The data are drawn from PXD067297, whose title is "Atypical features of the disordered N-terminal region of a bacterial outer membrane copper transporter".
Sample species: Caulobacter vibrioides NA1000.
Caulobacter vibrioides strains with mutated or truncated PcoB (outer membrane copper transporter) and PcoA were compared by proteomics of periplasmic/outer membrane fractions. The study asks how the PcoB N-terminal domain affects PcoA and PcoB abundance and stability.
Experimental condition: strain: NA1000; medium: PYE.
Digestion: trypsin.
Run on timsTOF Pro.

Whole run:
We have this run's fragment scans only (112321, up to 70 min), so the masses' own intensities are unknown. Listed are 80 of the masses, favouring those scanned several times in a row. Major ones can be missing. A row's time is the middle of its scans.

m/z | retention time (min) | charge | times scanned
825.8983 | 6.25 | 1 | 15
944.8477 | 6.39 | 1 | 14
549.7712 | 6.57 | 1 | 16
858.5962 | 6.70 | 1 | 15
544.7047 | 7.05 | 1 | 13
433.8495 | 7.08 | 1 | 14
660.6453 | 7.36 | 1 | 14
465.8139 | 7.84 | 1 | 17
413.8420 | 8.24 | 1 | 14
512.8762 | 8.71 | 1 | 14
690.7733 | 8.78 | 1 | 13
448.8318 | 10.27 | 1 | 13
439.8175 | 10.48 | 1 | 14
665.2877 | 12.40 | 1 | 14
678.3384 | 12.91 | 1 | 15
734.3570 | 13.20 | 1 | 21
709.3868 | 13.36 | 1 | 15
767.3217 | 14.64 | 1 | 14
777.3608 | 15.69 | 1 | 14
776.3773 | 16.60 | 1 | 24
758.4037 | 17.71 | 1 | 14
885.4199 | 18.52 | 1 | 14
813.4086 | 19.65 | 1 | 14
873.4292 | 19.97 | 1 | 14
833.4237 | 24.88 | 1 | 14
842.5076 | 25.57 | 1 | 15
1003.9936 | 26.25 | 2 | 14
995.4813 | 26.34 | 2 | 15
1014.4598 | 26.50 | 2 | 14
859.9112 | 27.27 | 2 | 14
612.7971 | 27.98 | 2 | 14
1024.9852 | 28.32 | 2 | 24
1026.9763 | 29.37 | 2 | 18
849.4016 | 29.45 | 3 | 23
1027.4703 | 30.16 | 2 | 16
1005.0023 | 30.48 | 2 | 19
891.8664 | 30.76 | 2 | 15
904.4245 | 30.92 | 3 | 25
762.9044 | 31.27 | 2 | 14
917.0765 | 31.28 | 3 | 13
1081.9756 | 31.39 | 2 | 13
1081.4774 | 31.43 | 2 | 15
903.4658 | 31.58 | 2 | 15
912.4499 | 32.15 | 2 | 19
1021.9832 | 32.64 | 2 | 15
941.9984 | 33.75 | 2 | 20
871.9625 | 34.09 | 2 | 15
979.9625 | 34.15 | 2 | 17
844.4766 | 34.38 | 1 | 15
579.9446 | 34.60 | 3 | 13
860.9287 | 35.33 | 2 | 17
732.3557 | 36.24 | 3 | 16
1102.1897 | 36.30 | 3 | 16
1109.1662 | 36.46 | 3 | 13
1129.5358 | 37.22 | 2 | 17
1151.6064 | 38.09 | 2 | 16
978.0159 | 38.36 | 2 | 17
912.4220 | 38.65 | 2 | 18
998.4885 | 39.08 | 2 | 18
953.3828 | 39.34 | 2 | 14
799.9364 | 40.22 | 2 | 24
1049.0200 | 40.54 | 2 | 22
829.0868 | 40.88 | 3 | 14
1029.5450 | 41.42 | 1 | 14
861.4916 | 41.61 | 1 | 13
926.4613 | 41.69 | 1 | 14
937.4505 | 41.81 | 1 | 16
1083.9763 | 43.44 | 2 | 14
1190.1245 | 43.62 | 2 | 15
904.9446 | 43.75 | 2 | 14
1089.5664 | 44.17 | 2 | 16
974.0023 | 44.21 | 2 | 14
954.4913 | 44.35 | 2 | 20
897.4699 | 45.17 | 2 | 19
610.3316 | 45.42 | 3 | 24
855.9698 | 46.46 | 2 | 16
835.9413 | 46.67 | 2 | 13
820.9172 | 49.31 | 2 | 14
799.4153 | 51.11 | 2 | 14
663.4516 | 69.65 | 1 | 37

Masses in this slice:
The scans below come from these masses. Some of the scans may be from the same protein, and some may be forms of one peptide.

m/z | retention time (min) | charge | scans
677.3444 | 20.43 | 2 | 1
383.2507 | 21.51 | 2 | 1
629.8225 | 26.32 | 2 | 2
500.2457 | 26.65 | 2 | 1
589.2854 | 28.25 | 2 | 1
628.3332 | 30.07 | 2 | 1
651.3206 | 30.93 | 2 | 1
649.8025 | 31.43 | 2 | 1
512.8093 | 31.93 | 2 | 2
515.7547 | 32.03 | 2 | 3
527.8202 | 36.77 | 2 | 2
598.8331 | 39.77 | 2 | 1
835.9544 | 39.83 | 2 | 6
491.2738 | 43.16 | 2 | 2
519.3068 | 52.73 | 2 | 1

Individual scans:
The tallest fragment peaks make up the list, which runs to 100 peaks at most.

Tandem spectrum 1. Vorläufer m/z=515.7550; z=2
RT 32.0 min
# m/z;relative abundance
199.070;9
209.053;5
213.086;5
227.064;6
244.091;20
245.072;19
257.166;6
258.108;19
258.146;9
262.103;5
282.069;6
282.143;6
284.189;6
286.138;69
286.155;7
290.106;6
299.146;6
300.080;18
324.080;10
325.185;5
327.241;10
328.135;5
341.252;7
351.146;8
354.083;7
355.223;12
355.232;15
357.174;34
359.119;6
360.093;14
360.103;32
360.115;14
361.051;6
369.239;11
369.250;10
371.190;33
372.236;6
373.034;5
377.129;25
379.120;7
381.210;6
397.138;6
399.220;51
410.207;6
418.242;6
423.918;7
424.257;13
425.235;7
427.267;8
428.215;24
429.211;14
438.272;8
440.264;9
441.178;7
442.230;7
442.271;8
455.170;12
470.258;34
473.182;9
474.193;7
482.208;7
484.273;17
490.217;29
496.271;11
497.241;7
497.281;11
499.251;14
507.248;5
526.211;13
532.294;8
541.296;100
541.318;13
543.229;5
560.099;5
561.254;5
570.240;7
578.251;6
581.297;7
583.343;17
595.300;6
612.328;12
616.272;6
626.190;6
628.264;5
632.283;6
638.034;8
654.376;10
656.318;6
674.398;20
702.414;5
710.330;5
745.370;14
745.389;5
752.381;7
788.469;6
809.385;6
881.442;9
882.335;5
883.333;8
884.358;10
What each peak is:
  244.091 y3-H2O
  262.103 y3
  282.143 b3-H2O
  286.138 internal DIG
  355.232 internal IGIA
  357.174 b4
  359.119 y4-H2O
  377.129 y4
  399.220 internal DIGI
  470.258 b5
  490.217 y5
  507.248 precursor-NH3++
  541.296 b6
  561.254 y6
  654.376 b7
  656.318 y7-H2O
Top candidate: ADIGIALDGDA, very high, 99%
From: Phosphoglucosamine mutase (glmM, B8GXK7)

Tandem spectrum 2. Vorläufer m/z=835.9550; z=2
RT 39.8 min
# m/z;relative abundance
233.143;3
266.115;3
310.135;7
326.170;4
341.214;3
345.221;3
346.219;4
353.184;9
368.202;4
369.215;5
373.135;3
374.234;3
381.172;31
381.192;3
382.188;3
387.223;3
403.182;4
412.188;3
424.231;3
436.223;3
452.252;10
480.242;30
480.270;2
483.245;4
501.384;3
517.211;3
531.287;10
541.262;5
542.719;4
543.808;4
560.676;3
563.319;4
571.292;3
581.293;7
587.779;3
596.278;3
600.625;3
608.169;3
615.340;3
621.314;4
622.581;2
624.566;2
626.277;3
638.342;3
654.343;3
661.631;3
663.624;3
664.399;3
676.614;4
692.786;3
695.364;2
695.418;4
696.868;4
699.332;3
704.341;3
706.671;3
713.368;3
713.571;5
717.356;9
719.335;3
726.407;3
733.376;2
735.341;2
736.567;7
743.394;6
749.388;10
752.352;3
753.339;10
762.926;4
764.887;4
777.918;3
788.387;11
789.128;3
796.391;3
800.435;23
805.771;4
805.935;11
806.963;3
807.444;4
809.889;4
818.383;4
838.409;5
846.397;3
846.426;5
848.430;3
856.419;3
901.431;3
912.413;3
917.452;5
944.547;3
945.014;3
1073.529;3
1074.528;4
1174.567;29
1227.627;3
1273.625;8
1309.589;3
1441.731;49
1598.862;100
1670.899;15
What each peak is: none
Top candidate: no reliable match
Several fragments fit a peptide of similar m/z: QTPAVTGDLADADALGR (2+), giving y5 531.287, y7 717.356, y8 788.387, y11 1073.529, y12 1174.567, y15 1441.731

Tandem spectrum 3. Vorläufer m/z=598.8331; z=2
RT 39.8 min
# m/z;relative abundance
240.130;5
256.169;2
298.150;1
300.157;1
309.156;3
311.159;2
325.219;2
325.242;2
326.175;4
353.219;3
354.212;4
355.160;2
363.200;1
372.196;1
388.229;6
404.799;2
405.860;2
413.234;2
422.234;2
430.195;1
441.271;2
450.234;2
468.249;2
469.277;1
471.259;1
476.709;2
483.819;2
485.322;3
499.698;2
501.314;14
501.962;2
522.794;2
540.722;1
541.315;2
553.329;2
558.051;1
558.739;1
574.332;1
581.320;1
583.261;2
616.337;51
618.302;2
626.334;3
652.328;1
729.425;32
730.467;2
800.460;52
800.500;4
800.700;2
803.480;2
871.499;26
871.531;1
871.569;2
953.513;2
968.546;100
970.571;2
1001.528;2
What each peak is:
  300.157 y6-NH3++
  326.175 b3
  353.219 internal LPAA
  388.229 y4
  450.234 b5-H2O
  468.249 b5
  501.314 y5
  541.315 y11++
  553.329 a6
  581.320 b6
  616.337 y6
  729.425 y7
  800.460 y8
  871.499 y9
  968.546 y10
Top candidate: DLPAAIDIAAAR, very high, 99%
From: Xanthine dehydrogenase large subunit (CCNA_02701, A0A0H3CAI4)

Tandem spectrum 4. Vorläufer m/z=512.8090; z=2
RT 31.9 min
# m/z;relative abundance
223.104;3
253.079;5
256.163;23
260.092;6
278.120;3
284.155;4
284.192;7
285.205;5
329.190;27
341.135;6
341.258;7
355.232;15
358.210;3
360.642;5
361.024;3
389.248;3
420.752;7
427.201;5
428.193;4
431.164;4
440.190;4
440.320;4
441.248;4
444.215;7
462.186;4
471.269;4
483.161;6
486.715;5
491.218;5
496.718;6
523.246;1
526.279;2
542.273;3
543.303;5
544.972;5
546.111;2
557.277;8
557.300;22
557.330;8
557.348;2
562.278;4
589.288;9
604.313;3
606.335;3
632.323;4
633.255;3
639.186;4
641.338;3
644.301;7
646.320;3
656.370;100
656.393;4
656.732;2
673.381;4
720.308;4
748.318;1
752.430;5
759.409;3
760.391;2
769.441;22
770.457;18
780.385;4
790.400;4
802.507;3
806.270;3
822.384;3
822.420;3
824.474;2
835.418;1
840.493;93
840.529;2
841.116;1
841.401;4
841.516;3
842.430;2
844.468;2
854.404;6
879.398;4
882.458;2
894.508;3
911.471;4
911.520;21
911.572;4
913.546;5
What each peak is:
  256.163 b3
  284.192 internal AIV
  329.190 y3
  355.232 internal AAIV
  420.752 y8++
  444.215 y4
  557.300 y5
  656.370 y6
  752.430 y7-NH3
  769.441 y7
  840.493 y8
  894.508 y9-NH3
  911.520 y9
Top candidate: IAAIVIDGPR, very high, 99%
From: TetR-family transcriptional regulator (CCNA_00959, A0A0H3C519)

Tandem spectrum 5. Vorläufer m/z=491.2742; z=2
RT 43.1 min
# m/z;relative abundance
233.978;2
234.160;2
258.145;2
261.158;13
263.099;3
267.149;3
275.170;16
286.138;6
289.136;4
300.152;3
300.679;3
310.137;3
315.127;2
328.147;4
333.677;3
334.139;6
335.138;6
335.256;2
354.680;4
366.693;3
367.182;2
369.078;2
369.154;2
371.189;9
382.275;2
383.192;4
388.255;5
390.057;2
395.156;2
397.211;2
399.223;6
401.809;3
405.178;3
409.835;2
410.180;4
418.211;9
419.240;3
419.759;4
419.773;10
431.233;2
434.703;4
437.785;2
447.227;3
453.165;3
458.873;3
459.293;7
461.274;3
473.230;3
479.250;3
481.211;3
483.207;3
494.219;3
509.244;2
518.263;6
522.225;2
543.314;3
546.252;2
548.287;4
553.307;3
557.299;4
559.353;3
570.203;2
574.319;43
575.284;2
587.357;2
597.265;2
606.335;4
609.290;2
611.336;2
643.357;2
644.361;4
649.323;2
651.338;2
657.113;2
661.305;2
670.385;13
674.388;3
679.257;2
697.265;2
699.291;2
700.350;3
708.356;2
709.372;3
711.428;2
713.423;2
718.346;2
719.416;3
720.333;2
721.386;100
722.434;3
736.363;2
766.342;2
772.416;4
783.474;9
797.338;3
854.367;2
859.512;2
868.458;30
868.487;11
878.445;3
What each peak is:
  258.145 y3-NH3
  261.158 b2
  275.170 y3
  334.139 internal FDA
  388.255 y4
  447.227 internal FDAI
  459.293 y5
  481.211 internal FFDA
  557.299 y6-NH3
  574.319 y6
  721.386 y7
  868.458 y8
Top candidate: LFFDAIAGK, very high, 99%
From: TetR-family transcriptional regulator (CCNA_00959, A0A0H3C519)

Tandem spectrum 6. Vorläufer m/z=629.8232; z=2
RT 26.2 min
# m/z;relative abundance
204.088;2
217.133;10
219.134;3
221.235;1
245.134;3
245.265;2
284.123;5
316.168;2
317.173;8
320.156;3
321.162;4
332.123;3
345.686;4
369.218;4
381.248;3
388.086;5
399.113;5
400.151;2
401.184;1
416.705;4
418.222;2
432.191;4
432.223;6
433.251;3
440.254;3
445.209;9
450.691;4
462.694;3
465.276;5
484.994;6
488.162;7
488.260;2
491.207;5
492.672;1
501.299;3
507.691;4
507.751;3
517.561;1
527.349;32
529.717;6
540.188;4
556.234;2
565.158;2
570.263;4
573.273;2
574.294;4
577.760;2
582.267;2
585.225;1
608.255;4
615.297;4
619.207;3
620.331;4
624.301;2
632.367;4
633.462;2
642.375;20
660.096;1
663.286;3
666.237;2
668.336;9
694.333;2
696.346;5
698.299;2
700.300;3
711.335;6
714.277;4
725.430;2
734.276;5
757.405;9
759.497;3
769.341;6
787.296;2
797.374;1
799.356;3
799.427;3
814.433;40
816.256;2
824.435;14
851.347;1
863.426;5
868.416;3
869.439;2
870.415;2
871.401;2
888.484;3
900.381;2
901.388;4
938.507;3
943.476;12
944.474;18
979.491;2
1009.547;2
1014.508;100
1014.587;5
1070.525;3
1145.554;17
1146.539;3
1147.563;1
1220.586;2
What each peak is:
  217.133 a2
  245.134 b2
  284.123 internal DPA
  316.168 b3
  332.123 internal MAE
  381.248 internal PALV
  445.209 b4
  507.751 y10++
  527.349 y5
  573.273 y11++
  642.375 y6
  714.277 b7-H2O
  757.405 y7
  814.433 y8
  900.381 b9
  943.476 y9
  1014.508 y10
  1145.554 y11
Top candidate: IMAEGDDPALVK, very high, 99%
From: Phosphoglucosamine mutase (glmM, B8GXK7)

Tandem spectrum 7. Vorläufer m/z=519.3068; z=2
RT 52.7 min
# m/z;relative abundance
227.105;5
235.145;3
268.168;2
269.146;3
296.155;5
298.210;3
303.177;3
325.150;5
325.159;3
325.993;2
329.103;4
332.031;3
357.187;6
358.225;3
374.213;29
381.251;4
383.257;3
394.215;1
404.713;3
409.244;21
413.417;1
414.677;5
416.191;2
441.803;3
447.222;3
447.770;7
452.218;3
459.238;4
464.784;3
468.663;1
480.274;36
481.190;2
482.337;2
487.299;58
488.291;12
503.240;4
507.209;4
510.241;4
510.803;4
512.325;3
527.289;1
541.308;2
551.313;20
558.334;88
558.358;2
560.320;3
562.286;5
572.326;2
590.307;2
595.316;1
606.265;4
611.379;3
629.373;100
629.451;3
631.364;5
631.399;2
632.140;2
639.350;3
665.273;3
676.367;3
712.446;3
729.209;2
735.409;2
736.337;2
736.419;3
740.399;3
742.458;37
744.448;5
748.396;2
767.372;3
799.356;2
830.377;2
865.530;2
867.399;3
What each peak is:
  268.168 a3
  296.155 b3
  298.210 internal AIL
  303.177 y2
  357.187 y3-NH3
  374.213 y3
  381.251 a4
  409.244 b4
  480.274 b5
  487.299 y4
  510.803 precursor-NH3++
  541.308 y5-NH3
  551.313 b6
  558.334 y5
  629.373 y6
  742.458 y7
Top candidate: [Gln->pyro-Glu]-QAILAALAQR, very high, 99%
From: TetR-family transcriptional regulator (CCNA_00959, A0A0H3C519)

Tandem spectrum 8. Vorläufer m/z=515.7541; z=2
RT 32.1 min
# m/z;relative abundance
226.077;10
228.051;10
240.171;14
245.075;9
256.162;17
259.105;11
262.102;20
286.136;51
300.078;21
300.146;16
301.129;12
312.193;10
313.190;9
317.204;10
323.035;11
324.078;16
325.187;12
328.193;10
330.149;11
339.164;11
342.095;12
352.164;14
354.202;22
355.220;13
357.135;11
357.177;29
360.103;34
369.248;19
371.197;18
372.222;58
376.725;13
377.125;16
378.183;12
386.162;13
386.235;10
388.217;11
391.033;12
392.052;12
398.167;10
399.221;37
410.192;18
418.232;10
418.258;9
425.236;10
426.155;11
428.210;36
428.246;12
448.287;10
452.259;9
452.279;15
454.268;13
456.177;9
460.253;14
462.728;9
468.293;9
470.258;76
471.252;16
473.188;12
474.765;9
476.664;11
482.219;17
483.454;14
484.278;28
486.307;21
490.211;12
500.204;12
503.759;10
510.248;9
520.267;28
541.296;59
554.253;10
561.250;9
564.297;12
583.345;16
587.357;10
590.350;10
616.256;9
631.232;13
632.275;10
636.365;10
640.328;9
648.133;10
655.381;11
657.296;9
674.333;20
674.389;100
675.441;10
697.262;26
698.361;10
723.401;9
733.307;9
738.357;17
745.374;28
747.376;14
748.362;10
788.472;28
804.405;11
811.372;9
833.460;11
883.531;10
Same precursor as scan 1 and at about the same time. Recurring here: that scan's b4, b5, b6, y3, y4, y5 and y6.
What each peak is:
  262.102 y3
  339.164 b4-H2O
  357.177 b4
  377.125 y4
  470.258 b5
  490.211 y5
  541.296 b6
  561.250 y6
  636.365 b7-H2O
  674.333 y7
Top candidate: ADIGIALDGDA, very high, 99%
From: Phosphoglucosamine mutase (glmM, B8GXK7)

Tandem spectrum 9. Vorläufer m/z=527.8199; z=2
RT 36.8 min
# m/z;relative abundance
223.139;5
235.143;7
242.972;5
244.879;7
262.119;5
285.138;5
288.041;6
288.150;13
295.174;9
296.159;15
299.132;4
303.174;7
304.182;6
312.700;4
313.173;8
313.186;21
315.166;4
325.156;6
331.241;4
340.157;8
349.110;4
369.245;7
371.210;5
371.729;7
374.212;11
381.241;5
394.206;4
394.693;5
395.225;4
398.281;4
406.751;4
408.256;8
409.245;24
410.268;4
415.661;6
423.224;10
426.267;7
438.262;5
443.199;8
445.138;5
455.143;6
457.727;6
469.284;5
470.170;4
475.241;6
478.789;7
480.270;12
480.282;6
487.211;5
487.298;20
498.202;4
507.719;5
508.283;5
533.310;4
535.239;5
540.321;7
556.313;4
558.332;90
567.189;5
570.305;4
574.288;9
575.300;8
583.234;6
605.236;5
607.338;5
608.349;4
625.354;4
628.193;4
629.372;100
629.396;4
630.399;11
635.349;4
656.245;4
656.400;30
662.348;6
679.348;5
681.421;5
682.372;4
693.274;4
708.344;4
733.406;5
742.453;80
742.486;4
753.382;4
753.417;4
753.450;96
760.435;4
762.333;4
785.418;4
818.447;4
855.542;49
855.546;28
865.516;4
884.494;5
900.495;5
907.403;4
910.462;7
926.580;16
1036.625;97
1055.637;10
Compared with scan 7, this peptide measures about 17.03 Da heavier. Shared peaks include that scan's y2, y3, y4, y5, y6 and y7. Shifted by that mass: scan 7's b3 to 313.186, b4 to 426.267.
What each peak is:
  295.174 b3-H2O
  296.159 b3-NH3
  303.174 y2
  313.186 b3
  369.245 internal AILA
  371.729 y7++
  374.212 y3
  408.256 b4-H2O
  409.245 b4-NH3
  426.267 b4
  469.284 y4-H2O
  480.282 b5-NH3
  487.298 y4
  558.332 y5
  629.372 y6
  681.421 b7
  742.453 y7
  855.542 y8
  926.580 y9
Top candidate: QAILAALAQR, very high, 99%
From: TetR-family transcriptional regulator (CCNA_00959, A0A0H3C519)

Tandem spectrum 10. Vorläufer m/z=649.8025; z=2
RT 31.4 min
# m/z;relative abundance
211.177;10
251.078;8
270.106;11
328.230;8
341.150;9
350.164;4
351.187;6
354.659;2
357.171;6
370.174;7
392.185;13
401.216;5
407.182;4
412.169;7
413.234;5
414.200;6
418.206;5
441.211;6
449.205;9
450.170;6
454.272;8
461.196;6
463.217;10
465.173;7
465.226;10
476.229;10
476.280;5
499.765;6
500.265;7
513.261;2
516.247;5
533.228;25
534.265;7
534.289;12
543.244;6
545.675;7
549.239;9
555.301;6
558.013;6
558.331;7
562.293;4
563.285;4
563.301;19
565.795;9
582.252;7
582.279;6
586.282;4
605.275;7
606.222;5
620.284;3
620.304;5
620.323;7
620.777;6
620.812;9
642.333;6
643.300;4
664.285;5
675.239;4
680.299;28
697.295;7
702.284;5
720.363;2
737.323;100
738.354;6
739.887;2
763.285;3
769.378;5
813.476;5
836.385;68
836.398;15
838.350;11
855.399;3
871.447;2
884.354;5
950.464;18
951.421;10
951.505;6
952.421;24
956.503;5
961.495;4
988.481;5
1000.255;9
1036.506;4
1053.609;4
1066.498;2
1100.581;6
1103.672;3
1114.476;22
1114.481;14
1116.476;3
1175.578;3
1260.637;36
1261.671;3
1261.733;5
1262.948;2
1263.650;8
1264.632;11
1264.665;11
What each peak is:
  392.185 internal LYD
  418.206 y4
  463.217 b4
  533.228 y5
  534.289 a5
  549.239 y10-NH3++
  562.293 b5
  605.275 y11-H2O++
  680.299 y6
  737.323 y7
  836.385 y8
  951.421 y9
  1114.481 y10
Top candidate: ALYDVGFDGEGR, very high, 99%
From: Xanthine dehydrogenase large subunit (CCNA_02701, A0A0H3CAI4)

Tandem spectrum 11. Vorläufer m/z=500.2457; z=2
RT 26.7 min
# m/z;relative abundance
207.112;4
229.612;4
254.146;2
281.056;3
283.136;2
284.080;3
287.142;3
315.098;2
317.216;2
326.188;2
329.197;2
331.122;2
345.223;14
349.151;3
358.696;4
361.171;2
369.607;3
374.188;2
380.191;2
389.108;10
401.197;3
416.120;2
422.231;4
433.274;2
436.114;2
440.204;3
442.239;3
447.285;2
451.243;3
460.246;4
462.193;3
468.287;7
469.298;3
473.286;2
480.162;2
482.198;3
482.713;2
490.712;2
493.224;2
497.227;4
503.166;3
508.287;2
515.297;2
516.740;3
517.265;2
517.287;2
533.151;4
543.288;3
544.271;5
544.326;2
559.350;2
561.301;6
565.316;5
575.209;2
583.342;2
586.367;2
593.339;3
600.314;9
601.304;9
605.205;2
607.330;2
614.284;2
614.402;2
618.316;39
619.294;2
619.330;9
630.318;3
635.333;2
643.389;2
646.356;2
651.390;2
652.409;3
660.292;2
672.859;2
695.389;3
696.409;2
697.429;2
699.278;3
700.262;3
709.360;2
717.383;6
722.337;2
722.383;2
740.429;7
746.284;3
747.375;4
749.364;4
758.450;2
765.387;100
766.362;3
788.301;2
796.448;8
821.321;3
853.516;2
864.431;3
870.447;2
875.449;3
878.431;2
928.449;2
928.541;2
What each peak is:
  207.112 a2
  331.122 internal GTDG
  345.223 y3
  374.188 y7-H2O++
  442.239 y4-H2O
  460.246 y4
  543.288 y5-H2O
  544.271 y5-NH3
  561.301 y5
  600.314 y6-H2O
  618.316 y6
  747.375 y7-H2O
  765.387 y7
  928.449 y8
Top candidate: AYFGTDGIR, very high, 99%
From: Phosphoglucosamine mutase (glmM, B8GXK7)

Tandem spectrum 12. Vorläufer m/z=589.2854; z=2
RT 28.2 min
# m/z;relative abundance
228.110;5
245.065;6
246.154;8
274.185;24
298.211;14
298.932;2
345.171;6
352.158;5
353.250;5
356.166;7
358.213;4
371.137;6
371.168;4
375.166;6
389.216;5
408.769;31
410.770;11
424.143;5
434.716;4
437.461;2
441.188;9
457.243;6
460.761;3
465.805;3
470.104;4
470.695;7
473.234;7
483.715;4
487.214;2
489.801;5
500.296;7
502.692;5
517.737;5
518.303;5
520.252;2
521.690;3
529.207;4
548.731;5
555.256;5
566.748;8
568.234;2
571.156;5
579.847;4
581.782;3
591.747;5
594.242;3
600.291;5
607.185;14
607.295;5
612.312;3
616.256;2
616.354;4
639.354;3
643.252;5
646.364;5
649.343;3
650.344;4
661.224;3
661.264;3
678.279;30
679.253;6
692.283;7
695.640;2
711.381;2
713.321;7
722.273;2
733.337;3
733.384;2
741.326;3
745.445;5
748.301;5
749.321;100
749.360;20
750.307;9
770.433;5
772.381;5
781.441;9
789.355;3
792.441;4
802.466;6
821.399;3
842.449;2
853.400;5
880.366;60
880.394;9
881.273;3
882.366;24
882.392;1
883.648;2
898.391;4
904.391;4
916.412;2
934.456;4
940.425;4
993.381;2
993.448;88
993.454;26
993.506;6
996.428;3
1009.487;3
What each peak is:
  274.185 y2
  298.211 b3
  358.213 internal ILM
  375.166 y6++
  389.216 y3
  500.296 b5
  661.264 y5-NH3
  678.279 y5
  749.321 y6
  789.355 b7
  880.366 y7
  904.391 b8
  993.448 y8
Top candidate: AILMAC[Carbamidomethyl]EDVR, very high, 99%
From: Xanthine dehydrogenase large subunit (CCNA_02701, A0A0H3CAI4)

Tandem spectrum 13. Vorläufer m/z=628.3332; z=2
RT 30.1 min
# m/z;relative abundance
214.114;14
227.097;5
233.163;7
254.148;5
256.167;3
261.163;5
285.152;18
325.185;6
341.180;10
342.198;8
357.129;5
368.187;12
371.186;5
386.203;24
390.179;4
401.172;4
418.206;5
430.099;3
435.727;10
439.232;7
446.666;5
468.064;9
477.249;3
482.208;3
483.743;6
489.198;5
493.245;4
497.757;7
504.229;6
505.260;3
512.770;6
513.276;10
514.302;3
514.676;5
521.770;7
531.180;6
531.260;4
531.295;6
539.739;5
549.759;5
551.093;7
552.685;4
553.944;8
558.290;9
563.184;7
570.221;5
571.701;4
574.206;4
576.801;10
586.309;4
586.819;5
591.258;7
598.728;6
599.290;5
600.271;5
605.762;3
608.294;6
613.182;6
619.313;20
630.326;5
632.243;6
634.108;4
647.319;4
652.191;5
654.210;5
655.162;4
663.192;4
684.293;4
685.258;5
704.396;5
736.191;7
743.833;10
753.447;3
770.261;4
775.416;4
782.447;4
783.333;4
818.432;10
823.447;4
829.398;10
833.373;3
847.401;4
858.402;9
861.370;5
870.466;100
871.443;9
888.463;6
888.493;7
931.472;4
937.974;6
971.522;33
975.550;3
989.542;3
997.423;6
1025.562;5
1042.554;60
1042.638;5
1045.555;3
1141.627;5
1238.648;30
What each peak is:
  285.152 b3
  368.187 b4-H2O
  386.203 b4
  401.172 y4-NH3
  418.206 y4
  477.249 y9-H2O++
  512.770 y10-H2O++
  513.276 y5-H2O
  521.770 y10++
  531.295 y5
  870.466 y8
  971.522 y9
  1042.554 y10
  1141.627 y11
Top candidate: NVATPLEIDGAR, very high, 99%
From: ABC transporter ATP-binding protein (CCNA_01835, A0A0H3CAF2)

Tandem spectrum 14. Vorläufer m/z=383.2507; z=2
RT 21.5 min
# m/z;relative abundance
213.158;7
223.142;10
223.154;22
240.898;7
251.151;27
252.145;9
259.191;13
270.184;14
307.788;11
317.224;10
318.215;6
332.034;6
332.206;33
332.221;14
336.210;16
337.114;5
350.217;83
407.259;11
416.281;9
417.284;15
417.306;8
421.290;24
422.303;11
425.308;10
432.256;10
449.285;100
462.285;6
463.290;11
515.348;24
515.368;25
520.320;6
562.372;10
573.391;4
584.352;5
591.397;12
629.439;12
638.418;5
What each peak is:
  213.158 internal LV
  223.154 a2
  251.151 b2
  317.224 y3
  332.206 b3-H2O
  350.217 b3
  416.281 y4
  421.290 a4
  425.308 internal LVVI
  449.285 b4
  515.348 y5
  562.372 b5
Top candidate: HLVVIGK, high, 85%; alternatively other, very low, 15%
From: Phosphoglucosamine mutase (glmM, B8GXK7)

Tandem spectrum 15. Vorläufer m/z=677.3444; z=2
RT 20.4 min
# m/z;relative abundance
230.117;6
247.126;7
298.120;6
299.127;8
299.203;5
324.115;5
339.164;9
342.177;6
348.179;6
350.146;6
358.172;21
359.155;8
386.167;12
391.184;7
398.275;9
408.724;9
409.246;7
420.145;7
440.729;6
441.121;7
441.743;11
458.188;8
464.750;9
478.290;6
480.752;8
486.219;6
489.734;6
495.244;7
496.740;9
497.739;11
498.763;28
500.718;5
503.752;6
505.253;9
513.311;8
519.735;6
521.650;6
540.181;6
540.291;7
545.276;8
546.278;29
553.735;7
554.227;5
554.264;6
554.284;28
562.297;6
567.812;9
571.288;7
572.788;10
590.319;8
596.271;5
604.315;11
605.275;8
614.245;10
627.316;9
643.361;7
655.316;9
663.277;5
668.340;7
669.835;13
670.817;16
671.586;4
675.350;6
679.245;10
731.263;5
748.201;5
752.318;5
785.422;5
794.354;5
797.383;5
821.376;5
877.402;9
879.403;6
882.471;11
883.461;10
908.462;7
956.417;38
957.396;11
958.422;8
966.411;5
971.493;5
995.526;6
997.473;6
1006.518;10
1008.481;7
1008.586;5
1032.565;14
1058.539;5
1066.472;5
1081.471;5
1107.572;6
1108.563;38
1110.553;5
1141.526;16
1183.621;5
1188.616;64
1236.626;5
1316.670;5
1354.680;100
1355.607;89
What each peak is: none
Top candidate: unassigned

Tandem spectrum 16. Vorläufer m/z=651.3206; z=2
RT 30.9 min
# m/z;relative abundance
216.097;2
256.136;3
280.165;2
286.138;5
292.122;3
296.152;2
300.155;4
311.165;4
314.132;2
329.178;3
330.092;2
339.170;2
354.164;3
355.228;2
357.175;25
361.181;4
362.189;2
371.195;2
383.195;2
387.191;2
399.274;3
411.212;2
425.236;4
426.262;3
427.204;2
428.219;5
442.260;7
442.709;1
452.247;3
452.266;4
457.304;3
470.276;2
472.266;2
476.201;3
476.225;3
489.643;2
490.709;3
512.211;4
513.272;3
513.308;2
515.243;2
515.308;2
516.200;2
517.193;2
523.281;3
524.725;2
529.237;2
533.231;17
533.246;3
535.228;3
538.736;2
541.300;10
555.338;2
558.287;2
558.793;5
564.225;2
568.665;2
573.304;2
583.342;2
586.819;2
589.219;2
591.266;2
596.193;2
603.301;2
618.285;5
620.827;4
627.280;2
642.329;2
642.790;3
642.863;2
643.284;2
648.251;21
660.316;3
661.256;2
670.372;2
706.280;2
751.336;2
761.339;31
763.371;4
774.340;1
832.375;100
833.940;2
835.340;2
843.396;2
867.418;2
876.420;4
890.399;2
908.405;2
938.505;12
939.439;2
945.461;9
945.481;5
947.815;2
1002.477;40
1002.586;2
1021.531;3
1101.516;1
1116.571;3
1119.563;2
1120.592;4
Against scan 1, the neutral mass is about 271.13 Da heavier. Recurring here: scan 1's b4 and b6. Moved by the same mass: that scan's y3 to 533.231 (y5 here), y4 to 648.251 (y6 here), y5 to 761.339 (y7 here), y6 to 832.375 (y8 here).
What each peak is:
  286.138 internal DIG
  300.155 b3
  329.178 a4
  339.170 b4-H2O
  357.175 b4
  361.181 y3
  452.247 b5-H2O
  476.201 y4
  516.200 y5-NH3
  523.281 b6-H2O
  533.231 y5
  541.300 b6
  558.287 y11++
  648.251 y6
  761.339 y7
  832.375 y8
  945.461 y9
  1002.477 y10
Top candidate: ADIGIALDGDADR, very high, 99%
From: Phosphoglucosamine mutase (glmM, B8GXK7)

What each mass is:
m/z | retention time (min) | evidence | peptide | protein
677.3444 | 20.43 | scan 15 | no label | -
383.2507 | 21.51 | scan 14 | HLVVIGK | glmM
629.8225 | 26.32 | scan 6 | IMAEGDDPALVK | glmM
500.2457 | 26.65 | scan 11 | AYFGTDGIR | glmM
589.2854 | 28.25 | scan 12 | AILMAC[Carbamidomethyl]EDVR | Xanthine dehydrogenase large subunit (A0A0H3CAI4)
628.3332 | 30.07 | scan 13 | NVATPLEIDGAR | ABC transporter ATP-binding protein (A0A0H3CAF2)
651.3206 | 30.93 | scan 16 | ADIGIALDGDADR | glmM
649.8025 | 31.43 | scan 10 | ALYDVGFDGEGR | Xanthine dehydrogenase large subunit (A0A0H3CAI4)
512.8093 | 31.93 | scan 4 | IAAIVIDGPR | TetR-family transcriptional regulator (A0A0H3C519)
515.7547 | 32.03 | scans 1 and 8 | ADIGIALDGDA | glmM
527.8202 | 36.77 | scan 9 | QAILAALAQR | TetR-family transcriptional regulator (A0A0H3C519)
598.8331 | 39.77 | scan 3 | DLPAAIDIAAAR | Xanthine dehydrogenase large subunit (A0A0H3CAI4)
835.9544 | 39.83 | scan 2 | no label | -
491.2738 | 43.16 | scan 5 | LFFDAIAGK | TetR-family transcriptional regulator (A0A0H3C519)
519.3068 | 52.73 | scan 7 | [Gln->pyro-Glu]-QAILAALAQR | TetR-family transcriptional regulator (A0A0H3C519)

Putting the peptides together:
- Scans 1, 6, 8, 11, 14 and 16: 5 peptides of Phosphoglucosamine mutase (glmM, B8GXK7). These scans cover residues 5-13, 45-51, 238-250 and 424-435 of its 448 residues.
- Scans 3, 10 and 12: 3 peptides of Xanthine dehydrogenase large subunit (CCNA_02701, A0A0H3CAI4). These scans cover residues 136-147, 288-299 and 764-773 of its 779 residues.
- Scans 4, 5, 7 and 9: 3 peptides of TetR-family transcriptional regulator (CCNA_00959, A0A0H3C519). These scans cover residues 61-70, 79-88 and 132-140 of its 212 residues.